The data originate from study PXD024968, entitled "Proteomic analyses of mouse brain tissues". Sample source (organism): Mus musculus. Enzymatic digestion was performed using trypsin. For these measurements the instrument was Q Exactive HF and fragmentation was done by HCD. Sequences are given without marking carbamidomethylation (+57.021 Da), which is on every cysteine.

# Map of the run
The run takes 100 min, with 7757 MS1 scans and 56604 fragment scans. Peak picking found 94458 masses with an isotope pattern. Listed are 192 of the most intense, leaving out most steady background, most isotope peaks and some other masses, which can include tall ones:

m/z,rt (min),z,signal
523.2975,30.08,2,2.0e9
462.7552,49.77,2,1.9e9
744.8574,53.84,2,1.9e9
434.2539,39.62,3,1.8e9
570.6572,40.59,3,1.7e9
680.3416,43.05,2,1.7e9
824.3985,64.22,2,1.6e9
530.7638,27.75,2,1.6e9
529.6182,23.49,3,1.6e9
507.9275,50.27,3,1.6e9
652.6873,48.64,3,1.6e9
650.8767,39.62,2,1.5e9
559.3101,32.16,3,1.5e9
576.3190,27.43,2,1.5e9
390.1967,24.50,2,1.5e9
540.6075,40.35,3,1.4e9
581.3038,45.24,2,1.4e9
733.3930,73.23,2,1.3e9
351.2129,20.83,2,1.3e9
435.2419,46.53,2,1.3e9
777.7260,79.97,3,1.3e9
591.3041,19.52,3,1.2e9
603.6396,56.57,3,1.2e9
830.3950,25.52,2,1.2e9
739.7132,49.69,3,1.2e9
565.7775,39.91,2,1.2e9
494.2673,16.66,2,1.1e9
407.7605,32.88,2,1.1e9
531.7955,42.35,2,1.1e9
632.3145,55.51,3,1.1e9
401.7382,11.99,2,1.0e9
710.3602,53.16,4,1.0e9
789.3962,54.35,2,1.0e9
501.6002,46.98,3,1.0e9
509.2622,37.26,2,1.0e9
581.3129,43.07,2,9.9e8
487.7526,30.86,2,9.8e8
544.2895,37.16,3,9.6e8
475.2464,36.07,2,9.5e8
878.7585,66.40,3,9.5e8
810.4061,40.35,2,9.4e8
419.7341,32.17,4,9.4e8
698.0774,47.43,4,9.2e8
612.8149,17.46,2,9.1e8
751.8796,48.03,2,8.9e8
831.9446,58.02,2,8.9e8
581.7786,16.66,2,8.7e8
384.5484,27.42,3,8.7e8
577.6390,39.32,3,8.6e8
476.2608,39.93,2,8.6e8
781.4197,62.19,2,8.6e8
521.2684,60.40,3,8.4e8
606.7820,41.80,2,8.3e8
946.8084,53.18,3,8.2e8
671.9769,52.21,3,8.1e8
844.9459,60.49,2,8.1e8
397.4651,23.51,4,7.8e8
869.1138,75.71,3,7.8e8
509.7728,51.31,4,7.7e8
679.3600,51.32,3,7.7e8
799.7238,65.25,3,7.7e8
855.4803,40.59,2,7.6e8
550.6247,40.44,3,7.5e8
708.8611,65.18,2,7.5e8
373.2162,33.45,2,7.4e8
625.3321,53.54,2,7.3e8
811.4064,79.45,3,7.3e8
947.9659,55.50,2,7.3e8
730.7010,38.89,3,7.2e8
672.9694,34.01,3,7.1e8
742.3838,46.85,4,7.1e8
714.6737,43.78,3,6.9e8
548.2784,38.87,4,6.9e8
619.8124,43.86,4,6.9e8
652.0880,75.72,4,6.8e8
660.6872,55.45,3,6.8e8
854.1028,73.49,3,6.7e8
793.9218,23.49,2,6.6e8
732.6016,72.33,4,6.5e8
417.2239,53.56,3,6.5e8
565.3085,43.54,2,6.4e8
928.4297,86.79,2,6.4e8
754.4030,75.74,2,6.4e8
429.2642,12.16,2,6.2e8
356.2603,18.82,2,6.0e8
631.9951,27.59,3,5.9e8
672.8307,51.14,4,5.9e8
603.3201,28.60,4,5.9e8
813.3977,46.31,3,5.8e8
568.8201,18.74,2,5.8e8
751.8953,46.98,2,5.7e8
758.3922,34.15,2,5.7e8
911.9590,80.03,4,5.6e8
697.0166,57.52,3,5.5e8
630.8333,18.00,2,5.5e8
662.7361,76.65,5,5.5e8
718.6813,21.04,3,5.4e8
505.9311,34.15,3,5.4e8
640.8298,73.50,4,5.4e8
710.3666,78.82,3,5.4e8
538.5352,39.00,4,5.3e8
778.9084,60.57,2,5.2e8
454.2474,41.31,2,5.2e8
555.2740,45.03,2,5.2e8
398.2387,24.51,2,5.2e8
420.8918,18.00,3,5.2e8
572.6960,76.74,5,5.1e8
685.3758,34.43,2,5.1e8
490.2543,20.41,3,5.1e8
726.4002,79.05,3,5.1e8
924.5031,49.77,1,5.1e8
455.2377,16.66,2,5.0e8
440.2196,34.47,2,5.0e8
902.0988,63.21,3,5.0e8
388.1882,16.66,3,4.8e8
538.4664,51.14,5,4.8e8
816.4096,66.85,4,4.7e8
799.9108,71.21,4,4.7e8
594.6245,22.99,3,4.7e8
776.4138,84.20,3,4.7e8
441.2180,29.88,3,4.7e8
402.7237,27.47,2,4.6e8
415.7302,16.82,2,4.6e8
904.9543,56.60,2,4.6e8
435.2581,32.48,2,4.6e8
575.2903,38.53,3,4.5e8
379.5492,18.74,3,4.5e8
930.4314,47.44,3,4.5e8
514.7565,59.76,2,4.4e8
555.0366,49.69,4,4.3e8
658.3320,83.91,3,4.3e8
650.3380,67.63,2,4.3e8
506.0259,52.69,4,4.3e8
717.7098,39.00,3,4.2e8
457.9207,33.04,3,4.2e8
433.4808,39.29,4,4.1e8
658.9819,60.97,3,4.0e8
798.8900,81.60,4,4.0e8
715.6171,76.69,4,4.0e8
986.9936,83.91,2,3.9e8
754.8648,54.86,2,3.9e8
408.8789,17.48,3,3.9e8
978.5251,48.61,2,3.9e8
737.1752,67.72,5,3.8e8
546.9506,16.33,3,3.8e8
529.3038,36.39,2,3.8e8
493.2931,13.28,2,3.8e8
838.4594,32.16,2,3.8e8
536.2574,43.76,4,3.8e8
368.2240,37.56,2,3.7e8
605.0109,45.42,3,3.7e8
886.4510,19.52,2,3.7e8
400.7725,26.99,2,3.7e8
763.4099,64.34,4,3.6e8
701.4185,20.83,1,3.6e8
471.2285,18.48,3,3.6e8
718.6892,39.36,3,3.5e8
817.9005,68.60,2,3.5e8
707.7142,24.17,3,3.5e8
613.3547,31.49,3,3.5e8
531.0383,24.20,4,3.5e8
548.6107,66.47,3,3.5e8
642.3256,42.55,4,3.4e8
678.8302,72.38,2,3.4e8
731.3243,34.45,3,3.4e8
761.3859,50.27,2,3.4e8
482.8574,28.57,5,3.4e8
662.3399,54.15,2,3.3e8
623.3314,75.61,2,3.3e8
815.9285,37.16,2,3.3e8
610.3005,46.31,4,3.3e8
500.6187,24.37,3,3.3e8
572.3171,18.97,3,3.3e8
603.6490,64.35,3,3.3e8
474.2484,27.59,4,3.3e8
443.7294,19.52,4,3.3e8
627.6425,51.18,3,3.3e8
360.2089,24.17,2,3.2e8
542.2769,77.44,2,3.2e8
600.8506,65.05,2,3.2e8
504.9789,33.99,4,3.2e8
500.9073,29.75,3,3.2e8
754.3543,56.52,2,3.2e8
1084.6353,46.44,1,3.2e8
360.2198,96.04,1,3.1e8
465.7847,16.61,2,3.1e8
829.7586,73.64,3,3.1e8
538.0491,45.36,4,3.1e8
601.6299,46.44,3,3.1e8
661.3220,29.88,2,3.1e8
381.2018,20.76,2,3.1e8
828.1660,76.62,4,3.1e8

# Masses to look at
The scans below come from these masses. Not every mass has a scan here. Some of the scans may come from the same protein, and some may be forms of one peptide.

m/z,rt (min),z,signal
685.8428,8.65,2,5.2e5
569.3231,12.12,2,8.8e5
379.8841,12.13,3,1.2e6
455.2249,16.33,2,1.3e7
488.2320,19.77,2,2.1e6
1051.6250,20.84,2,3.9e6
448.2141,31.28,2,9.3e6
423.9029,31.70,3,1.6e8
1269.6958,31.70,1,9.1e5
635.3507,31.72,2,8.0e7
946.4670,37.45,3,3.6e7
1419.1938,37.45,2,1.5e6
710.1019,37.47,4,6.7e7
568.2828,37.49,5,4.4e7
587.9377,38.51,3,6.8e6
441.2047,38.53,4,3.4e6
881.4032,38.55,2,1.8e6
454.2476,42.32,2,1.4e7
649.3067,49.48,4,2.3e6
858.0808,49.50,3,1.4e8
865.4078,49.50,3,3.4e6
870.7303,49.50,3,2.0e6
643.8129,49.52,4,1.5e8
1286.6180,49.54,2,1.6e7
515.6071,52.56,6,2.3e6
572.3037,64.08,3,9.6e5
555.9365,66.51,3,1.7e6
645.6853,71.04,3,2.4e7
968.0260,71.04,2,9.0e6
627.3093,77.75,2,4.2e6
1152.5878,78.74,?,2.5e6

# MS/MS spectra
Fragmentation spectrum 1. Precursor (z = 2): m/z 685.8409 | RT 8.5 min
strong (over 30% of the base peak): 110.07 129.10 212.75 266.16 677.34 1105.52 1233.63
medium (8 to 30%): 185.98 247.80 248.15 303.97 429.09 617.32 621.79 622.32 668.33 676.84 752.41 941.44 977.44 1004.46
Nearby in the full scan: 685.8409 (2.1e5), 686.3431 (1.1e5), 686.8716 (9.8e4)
Assigned peaks: y8 at 1004.46; y9 +T at 1105.52; y10 +K at 1233.63; y10^2+ at 617.32; b2 +HK at 266.16; y1-18 at 129.10; y5-18 at 622.32; b2-18 at 248.15; precursor-18^2+ at 676.84; precursor-17^2+ at 677.34; H immonium at 110.07
Peptide: HKTDLNHENLK with a sodium ion in place of a proton (+21.982 Da) (unlocalised)
Confidence: 40%
Alternatives: none close
From: Creatine kinase M-type (Ckm, P07310), if the peptide is right

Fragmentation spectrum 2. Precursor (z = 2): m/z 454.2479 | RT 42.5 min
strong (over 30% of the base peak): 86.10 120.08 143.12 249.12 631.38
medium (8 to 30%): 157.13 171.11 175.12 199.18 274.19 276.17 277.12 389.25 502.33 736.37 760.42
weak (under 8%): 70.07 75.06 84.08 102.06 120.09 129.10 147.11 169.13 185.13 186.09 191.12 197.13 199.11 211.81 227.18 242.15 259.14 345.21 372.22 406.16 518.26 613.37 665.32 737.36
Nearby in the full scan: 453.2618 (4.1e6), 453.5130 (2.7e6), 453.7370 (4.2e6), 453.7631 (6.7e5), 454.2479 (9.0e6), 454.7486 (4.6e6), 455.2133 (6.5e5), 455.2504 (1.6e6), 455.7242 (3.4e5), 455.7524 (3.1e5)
Assigned peaks: y1 +R at 175.12; y2 +T at 276.17; y3 +L at 389.25; y4 +I at 502.33; y5 +E at 631.38; y6 +E at 760.42; b2 +FE at 277.12; b3 +E at 406.16; y2-17 at 259.14; y3-17 at 372.22; y5-18 at 613.37; a2 at 249.12; internal-IL-28 at 199.18; internal-IL at 227.18; L/I immonium at 86.10; E immonium at 102.06; F immonium at 120.08
Peptide: FEEILTR
Confidence: 99%
Alternatives: none close
From: Creatine kinase M-type (Ckm, P07310)

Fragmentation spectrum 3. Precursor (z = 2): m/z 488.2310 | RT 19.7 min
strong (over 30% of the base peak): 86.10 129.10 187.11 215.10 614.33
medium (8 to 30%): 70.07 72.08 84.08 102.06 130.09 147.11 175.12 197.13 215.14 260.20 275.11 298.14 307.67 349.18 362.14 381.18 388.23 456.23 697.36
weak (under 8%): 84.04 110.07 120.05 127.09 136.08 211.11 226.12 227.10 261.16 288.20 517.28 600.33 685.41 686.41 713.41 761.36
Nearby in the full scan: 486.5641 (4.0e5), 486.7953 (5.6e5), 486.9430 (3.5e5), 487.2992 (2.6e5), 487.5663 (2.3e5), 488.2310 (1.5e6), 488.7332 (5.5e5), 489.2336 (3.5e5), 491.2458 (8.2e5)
Assigned peaks: y1 +R at 175.12; y3 +VN at 388.23; y4 +E at 517.28; y5 +P at 614.33; y5^2+ at 307.67; y6 +M[+15.9949] at 761.36; y6^2+ at 381.18; b2 +DV at 215.10; b3 +M[+15.9949] at 362.14; y6-64 at 697.36; y6-64^2+ at 349.18; b3-64 at 298.14; a2 at 187.11; precursor-64^2+ at 456.23; internal-PE at 227.10; P immonium at 70.07; V immonium at 72.08; E-18 immonium at 84.04; E immonium at 102.06
Peptide: DVM[+15.9949]PEVNR
Confidence: 99%
Alternatives: none close
From: Glucose-6-phosphate isomerase (Gpi, P06745)

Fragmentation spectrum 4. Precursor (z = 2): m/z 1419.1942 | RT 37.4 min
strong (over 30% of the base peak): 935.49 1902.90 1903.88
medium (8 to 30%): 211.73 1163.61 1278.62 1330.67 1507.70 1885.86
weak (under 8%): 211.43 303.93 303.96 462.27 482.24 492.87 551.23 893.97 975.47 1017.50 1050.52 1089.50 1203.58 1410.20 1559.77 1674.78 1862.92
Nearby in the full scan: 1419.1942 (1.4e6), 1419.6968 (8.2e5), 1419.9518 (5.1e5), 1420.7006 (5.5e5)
Assigned peaks: y4 at 462.27; y8 at 935.49; y9 +D at 1050.52; y10 +L at 1163.61; y11 +D at 1278.62; y14 +GGD at 1507.70; y17 +NLK at 1862.92; b4 at 482.24; b8 at 975.47; b9 +N at 1089.50; b11 +LK at 1330.67; b14 +GGD at 1559.77; b15 +D at 1674.78; b17 +LD at 1902.90; b17-17 at 1885.86; precursor-18^2+ at 1410.20
Peptide: HKTDLNHENLKGGDDLDPNYVLSSR
Confidence: 90%
Alternatives: none close
From: Creatine kinase M-type (Ckm, P07310)

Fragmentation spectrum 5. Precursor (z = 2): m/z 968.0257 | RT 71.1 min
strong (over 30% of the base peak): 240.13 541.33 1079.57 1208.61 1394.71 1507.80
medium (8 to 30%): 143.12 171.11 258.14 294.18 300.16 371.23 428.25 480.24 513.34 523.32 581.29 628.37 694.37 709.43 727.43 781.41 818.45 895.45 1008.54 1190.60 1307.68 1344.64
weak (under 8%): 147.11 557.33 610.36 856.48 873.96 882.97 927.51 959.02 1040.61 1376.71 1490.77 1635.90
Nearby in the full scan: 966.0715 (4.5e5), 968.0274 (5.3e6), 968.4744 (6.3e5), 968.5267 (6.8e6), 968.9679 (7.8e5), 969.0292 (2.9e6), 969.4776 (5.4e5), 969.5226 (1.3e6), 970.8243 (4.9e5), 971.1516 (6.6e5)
Assigned peaks: y1 +K at 147.11; y2 +F at 294.18; y4 +GE at 480.24; y5 +T at 581.29; y6 +L at 694.37; y7 +S at 781.41; y8 +N at 895.45; y9 +L at 1008.54; y10 +A at 1079.57; y11 +E at 1208.61; y12 +V at 1307.68; y13 +S at 1394.71; y14 +L at 1507.80; y15 +K at 1635.90; y15^2+ at 818.45; y16^2+ +E at 882.97; b2 +AV at 171.11; b3 +E at 300.16; b4 +K at 428.25; b5 +L at 541.33; b6 +S at 628.37; b7 +V at 727.43; b8 +E at 856.48; b9 +A at 927.51; b10 +L at 1040.61; y11-18 at 1190.60; y13-18 at 1376.71; y14-17 at 1490.77; y16-18^2+ at 873.96; b5-18 at 523.32; b6-18 at 610.36; b7-18 at 709.43; a2 at 143.12; a5 at 513.34; precursor-18^2+ at 959.02; internal-EK-18 at 240.13; internal-EK at 258.14; internal-EKL at 371.23
Peptide: AVEKLSVEALNSLTGEFK
Confidence: 99%
Alternatives: none close
From: Creatine kinase M-type (Ckm, P07310)

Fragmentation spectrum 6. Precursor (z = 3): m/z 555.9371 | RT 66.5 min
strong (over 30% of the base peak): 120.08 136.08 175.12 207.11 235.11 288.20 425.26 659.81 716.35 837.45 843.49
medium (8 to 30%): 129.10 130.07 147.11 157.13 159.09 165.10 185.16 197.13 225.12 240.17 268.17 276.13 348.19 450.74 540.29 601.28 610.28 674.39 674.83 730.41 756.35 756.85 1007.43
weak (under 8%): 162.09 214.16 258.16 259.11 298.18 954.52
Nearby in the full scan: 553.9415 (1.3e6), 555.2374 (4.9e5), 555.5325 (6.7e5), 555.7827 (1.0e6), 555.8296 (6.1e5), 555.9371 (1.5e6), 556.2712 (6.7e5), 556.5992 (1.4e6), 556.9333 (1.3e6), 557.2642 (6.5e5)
Assigned peaks: y1 +R at 175.12; y2 +L at 288.20; y3 +H at 425.26; y4 +D at 540.29; y9^2+ at 610.28; y10^2+ +V at 659.81; y11^2+ +L at 716.35; b2 +SF at 235.11; b3 +L at 348.19; a2 at 207.11; F immonium at 120.08; W immonium at 159.09
Peptide: SFLVWVNEEDHLR with a sodium ion in place of a proton (+21.982 Da); the site is not settled
Confidence: 90%
Alternatives: none close
From: Creatine kinase M-type (Ckm, P07310)

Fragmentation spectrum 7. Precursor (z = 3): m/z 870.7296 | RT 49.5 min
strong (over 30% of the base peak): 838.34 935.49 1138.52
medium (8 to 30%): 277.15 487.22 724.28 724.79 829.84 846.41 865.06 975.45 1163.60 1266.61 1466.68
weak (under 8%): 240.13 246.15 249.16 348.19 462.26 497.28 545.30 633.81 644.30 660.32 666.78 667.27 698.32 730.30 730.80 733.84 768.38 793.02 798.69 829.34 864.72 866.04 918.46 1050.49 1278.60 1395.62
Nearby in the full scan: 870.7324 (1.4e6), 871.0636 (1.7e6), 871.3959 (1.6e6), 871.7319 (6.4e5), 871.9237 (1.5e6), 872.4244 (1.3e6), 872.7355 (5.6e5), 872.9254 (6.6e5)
Assigned peaks: y4 at 462.26; y8 at 935.49; y10 +LD at 1163.60; b15^2+ at 838.34; y8-17 at 918.46; b15-18^2+ at 829.34; b15-17^2+ at 829.84; precursor-18^3+ at 864.72; precursor-17^3+ at 865.06
Peptide: TDLNHENLKGGDDLDPNYVLSSR with a calcium ion in place of two protons (+37.947 Da); the site is not settled
Confidence: 40%
Alternatives: none close
From: Creatine kinase M-type (Ckm, P07310), if the peptide is right

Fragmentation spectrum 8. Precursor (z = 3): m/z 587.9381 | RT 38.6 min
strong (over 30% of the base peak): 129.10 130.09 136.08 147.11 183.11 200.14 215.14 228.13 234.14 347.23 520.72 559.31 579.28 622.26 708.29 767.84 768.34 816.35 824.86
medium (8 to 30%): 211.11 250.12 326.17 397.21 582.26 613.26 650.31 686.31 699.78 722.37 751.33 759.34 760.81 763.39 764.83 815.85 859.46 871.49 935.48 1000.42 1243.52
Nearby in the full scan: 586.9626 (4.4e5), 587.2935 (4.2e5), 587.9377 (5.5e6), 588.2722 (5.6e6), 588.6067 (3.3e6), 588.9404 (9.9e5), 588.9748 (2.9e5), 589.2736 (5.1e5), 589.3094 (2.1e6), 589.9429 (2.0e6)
Assigned peaks: y1 +K at 147.11; y2 +S at 234.14; y3 +L at 347.23; y5 +PD at 559.31; y6 +Y at 722.37; y10 at 1243.52; y10^2+ at 622.26; y11^2+ +K at 686.31; y12^2+ +Y at 767.84; y13^2+ +N at 824.86; b2 +LN at 228.13; b8^2+ at 520.72; b11^2+ +YPD at 708.29; b12^2+ +L at 764.83; y1-18 at 129.10; y1-17 at 130.09; y10-18^2+ at 613.26; y12-17^2+ at 759.34; y13-18^2+ at 815.85; y13-17^2+ at 816.35; b2-17 at 211.11; b11-17^2+ at 699.78; a2 at 200.14; precursor-17^3+ at 582.26; internal-PDL at 326.17; Y immonium at 136.08; y12^2+ isotope at 768.34
Peptide: LNYKPQEEYPDLSK plus a calcium ion in place of two protons (+37.947 Da), site not determined
Confidence: 90%
Alternatives: none close
From: Creatine kinase M-type (Ckm, P07310)

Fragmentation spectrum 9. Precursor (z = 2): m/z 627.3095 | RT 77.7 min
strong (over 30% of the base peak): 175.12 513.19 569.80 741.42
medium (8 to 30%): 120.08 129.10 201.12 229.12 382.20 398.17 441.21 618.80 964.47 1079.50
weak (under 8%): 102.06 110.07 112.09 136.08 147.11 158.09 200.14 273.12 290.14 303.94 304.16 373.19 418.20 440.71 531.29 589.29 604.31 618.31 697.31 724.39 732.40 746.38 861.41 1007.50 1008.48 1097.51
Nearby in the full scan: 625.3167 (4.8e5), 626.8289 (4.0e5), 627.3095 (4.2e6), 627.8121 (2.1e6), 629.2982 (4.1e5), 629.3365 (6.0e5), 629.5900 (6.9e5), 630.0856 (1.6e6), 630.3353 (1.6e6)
Assigned peaks: no ion series assigned
Peptide: none found

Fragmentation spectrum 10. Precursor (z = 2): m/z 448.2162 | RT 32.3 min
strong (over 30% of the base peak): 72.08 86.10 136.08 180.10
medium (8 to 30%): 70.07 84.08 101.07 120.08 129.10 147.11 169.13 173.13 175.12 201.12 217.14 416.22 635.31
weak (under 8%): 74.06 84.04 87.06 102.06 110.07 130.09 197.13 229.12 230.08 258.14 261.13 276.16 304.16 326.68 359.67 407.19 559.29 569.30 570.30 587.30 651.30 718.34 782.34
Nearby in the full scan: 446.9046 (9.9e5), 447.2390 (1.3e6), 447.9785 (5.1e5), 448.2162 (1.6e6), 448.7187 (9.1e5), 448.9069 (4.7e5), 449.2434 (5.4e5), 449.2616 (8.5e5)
Assigned peaks: y1 +K at 147.11; y2 +E at 276.16; y3 +M at 407.19; y5 +VE at 635.31; y6 +M[+15.9949] at 782.34; b2 +LM[+15.9949] at 261.13; y1-18 at 129.10; y1-17 at 130.09; y2-18 at 258.14; y6-64 at 718.34; b2-64 at 197.13; precursor-64^2+ at 416.22; V immonium at 72.08; E-18 immonium at 84.04; K-17 immonium at 84.08; L/I immonium at 86.10; E immonium at 102.06
Peptide: LM[+15.9949]VEMEK
Confidence: 98%
Alternatives: none close
From: Creatine kinase M-type (Ckm, P07310)

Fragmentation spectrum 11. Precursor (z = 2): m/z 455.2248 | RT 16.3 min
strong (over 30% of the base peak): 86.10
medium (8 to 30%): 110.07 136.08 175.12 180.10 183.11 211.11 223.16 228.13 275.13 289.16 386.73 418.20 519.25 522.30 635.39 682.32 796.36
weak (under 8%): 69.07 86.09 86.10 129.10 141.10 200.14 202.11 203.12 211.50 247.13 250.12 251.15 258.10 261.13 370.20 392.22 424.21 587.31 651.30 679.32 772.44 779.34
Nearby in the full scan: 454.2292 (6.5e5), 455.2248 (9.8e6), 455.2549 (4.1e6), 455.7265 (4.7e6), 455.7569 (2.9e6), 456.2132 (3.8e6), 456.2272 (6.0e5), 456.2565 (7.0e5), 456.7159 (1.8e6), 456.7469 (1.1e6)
Assigned peaks: y1 +R at 175.12; y2 +N at 289.16; y3 +E at 418.20; y4 +T at 519.25; y5 +Y at 682.32; y6 +N at 796.36; b2 +IN at 228.13; y6-17 at 779.34; b2-17 at 211.11; a2 at 200.14; L/I immonium at 86.10; Y immonium at 136.08
Peptide: INYTENR
Confidence: 99%
Alternatives: none close
From: Glucose-6-phosphate isomerase (Gpi, P06745)

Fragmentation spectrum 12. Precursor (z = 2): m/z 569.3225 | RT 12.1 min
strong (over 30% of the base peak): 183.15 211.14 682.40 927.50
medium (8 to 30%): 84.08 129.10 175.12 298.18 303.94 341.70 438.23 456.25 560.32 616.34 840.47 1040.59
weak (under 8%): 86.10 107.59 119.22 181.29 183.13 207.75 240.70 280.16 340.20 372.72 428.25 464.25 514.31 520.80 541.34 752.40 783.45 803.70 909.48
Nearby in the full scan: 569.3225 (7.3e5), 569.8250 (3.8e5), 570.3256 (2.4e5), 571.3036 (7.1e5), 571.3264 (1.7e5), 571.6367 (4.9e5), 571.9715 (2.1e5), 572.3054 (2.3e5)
Assigned peaks: y1 +R at 175.12; y4 +PNK at 514.31; y6 +PA at 682.40; y6^2+ at 341.70; y7 +T at 783.45; y8 +G at 840.47; y9 +S at 927.50; y9^2+ at 464.25; y10 +L at 1040.59; y10^2+ at 520.80; b2 +PL at 211.14; b3 +S at 298.18; b5 +GT at 456.25; b3-18 at 280.16; b5-18 at 438.23; a2 at 183.15; precursor-18^2+ at 560.32; internal-PNK at 340.20; K-17 immonium at 84.08; L/I immonium at 86.10
Peptide: PLSGTPAPNKR
Confidence: 99%
Alternatives: none close
From: Myozenin-1 (Myoz1, Q9JK37)

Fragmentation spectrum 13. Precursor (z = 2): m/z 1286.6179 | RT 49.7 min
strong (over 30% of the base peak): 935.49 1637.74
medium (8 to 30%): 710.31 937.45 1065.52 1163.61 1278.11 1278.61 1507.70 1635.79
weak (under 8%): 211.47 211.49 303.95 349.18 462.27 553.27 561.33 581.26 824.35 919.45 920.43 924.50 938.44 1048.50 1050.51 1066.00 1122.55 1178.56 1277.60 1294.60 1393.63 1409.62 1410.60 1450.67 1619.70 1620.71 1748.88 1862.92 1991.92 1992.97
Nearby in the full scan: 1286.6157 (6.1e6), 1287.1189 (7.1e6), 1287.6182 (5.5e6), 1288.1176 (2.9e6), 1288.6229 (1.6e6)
Compared with scan 4, this peptide measures about 265.15 Da lighter. Shared peaks include scan 4's y4, y8, y9, y10, y11, y14 and y17. Shifted by that mass: scan 4's b8 to 710.31 (b6 here), b9 to 824.35 (b7 here), b11 to 1065.52 (b9 here), b14 to 1294.60 (b12 here), b15 to 1409.62 (b13 here).
Assigned peaks: y3 +SSR at 349.18; y4 +L at 462.27; y5 +V at 561.33; y8 +PNY at 935.49; y9 +D at 1050.51; y10 +L at 1163.61; y11 +D at 1278.61; y12 +D at 1393.63; y13 +G at 1450.67; y14 +G at 1507.70; y15 +K at 1635.79; y16 +L at 1748.88; y17 +N at 1862.92; y21^2+ at 1178.56; b5 at 581.26; b6 +E at 710.31; b7 +N at 824.35; b8 +L at 937.45; b9 +K at 1065.52; b10 +G at 1122.55; b12 +GD at 1294.60; b13 +D at 1409.62; b15 +LD at 1637.74; b8-17 at 920.43; b9-17 at 1048.50; b15-17 at 1620.71; precursor-18^2+ at 1277.60; precursor-17^2+ at 1278.11
Peptide: TDLNHENLKGGDDLDPNYVLSSR
Confidence: 99%
Alternatives: none close
From: Creatine kinase M-type (Ckm, P07310)

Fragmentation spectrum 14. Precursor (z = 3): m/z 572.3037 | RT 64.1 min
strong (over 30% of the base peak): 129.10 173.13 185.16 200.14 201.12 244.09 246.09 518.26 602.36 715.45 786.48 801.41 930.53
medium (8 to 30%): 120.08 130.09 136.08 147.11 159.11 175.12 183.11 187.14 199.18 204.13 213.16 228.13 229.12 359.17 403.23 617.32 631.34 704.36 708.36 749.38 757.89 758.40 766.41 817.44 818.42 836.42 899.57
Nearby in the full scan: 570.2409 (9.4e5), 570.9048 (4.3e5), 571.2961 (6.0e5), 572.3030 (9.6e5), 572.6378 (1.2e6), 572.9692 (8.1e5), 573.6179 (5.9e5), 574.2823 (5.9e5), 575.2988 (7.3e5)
Assigned peaks: no ion series assigned
Peptide: no peptide assigned

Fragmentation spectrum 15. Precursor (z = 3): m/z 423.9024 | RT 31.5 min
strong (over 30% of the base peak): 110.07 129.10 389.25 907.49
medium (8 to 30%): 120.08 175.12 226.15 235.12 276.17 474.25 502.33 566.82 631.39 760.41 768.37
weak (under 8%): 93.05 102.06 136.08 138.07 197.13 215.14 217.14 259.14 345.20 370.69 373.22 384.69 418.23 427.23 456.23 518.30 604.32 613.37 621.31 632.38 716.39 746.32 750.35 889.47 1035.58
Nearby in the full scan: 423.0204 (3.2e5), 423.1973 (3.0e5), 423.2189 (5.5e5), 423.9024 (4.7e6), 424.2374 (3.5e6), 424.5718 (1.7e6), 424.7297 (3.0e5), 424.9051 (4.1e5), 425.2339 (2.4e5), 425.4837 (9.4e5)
Against scan 2, this peptide measures about 362.20 Da heavier. Recurring here: that scan's y1, y2, y3, y4 and y6. Shifted by that mass: that scan's b3 to 768.37 (b6 here).
Assigned peaks: y1 +R at 175.12; y2 +T at 276.17; y3 +L at 389.25; y4 +I at 502.33; y6 +EE at 760.41; y7 +F at 907.49; y8 +K at 1035.58; y8^2+ at 518.30; y9^2+ +P at 566.82; b2 +HP at 235.12; b6 at 768.37; b6^2+ at 384.69; y2-17 at 259.14; y5-18 at 613.37; y7-18 at 889.47; b3-18 at 345.20; b5-18 at 621.31; b6-18 at 750.35; precursor-17^3+ at 418.23; internal-LT-18 at 197.13; internal-LT at 215.14; internal-PK at 226.15; internal-PKF at 373.22; E immonium at 102.06; H immonium at 110.07; F immonium at 120.08
Peptide: HPKFEEILTR
Confidence: 99%
Alternatives: none close
From: Creatine kinase M-type (Ckm, P07310)

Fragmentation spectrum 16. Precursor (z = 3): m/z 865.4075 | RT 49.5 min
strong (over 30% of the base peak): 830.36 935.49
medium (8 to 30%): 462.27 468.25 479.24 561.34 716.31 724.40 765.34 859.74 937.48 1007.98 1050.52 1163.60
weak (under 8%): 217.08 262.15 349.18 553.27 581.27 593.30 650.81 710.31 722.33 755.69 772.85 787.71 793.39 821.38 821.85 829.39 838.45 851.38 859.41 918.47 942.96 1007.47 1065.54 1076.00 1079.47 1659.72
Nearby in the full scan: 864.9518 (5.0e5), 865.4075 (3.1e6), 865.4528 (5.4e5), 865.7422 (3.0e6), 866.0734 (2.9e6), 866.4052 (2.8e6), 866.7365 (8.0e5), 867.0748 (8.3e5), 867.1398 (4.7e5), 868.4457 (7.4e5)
Relative to scan 13, the neutral mass is about 21.98 Da heavier. Recurring here: scan 13's b6, b9, y3, y4, y5, y8, y9 and y10. Shifted by that mass: scan 13's b15 to 1659.72.
Assigned peaks: y2 +SR at 262.15; y3 +S at 349.18; y4 +L at 462.27; y5 +V at 561.34; y6 +Y at 724.40; y7 +N at 838.45; y8 +P at 935.49; y8^2+ at 468.25; y9 +D at 1050.52; y10 +L at 1163.60; y11^2+ +D[+21.9819] at 650.81; y14^2+ +GGD at 765.34; y15^2+ +K at 829.39; y17^2+ +NL at 942.96; y18^2+ +E at 1007.47; y19^2+ +H at 1076.00; y20^3+ +N at 755.69; y21^3+ +L at 793.39; b2 +TD at 217.08; b5 +LNH at 581.27; b6 +E at 710.31; b9 +NLK at 1065.54; b13^2+ at 716.31; b14^2+ +L at 772.85; b15 +D at 1659.72; b15^2+ at 830.36; y8-17 at 918.47; b10-17^2+ at 553.27; b15-17^2+ at 821.85; precursor-18^3+ at 859.41; precursor-17^3+ at 859.74
Peptide: TDLNHENLKGGDDLDPNYVLSSR plus a sodium ion in place of a proton (+21.982 Da), site not determined
Confidence: 90%
Alternatives: none close
From: Creatine kinase M-type (Ckm, P07310)

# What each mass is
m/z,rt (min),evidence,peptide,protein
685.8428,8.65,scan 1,"HKTDLNHENLK plus a sodium ion in place of a proton (+21.982 Da), site not determined (only a guess)","Ckm, if the peptide is right"
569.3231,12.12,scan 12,PLSGTPAPNKR,Myoz1
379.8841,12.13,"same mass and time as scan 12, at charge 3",PLSGTPAPNKR,Myoz1
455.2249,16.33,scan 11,INYTENR,Gpi
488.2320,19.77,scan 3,DVM[+15.9949]PEVNR,Gpi
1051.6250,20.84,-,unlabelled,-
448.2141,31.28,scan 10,LM[+15.9949]VEMEK,Ckm
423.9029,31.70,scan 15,HPKFEEILTR,Ckm
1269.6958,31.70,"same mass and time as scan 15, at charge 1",HPKFEEILTR,Ckm
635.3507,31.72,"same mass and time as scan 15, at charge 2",HPKFEEILTR,Ckm
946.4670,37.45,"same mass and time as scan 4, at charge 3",HKTDLNHENLKGGDDLDPNYVLSSR,Ckm
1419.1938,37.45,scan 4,HKTDLNHENLKGGDDLDPNYVLSSR,Ckm
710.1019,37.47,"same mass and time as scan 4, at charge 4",HKTDLNHENLKGGDDLDPNYVLSSR,Ckm
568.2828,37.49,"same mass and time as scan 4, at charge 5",HKTDLNHENLKGGDDLDPNYVLSSR,Ckm
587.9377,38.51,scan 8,LNYKPQEEYPDLSK + a calcium ion in place of two protons (+37.947 Da) (site open),Ckm
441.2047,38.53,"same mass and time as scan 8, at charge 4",LNYKPQEEYPDLSK + a calcium ion in place of two protons (+37.947 Da) (site open),Ckm
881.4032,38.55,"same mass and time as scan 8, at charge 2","LNYKPQEEYPDLSK plus a calcium ion in place of two protons (+37.947 Da), site not determined",Ckm
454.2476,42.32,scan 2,FEEILTR,Ckm
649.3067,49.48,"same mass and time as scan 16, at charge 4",TDLNHENLKGGDDLDPNYVLSSR with a sodium ion in place of a proton (+21.982 Da) (unlocalised),Ckm
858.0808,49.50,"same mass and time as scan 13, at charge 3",TDLNHENLKGGDDLDPNYVLSSR,Ckm
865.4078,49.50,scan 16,"TDLNHENLKGGDDLDPNYVLSSR and a sodium ion in place of a proton (+21.982 Da), position not fixed by the fragments",Ckm
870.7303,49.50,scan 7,TDLNHENLKGGDDLDPNYVLSSR with a calcium ion in place of two protons (+37.947 Da); the site is not settled (only a guess),"Ckm, if the peptide is right"
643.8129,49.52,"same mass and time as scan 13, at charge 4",TDLNHENLKGGDDLDPNYVLSSR,Ckm
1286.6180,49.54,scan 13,TDLNHENLKGGDDLDPNYVLSSR,Ckm
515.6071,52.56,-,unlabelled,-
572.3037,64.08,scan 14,unlabelled,-
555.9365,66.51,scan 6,SFLVWVNEEDHLR with a sodium ion in place of a proton (+21.982 Da); the site is not settled,Ckm
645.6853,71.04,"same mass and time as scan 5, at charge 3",AVEKLSVEALNSLTGEFK,Ckm
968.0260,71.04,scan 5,AVEKLSVEALNSLTGEFK,Ckm
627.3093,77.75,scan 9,unlabelled,-
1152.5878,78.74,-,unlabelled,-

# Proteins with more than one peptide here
- Scans 2, 4, 5, 6, 8, 10, 13, 15 and 16: 8 peptides of Creatine kinase M-type (Ckm, P07310). These scans cover residues 12-25, 106-130, 153-170, 224-236, 305-314 and 359-365 of its 381 residues. Scans 1 and 7 may belong here too.
- Scans 3 and 11: 2 peptides of Glucose-6-phosphate isomerase (Gpi, P06745). These scans cover residues 90-96 and 117-124 of its 558 residues.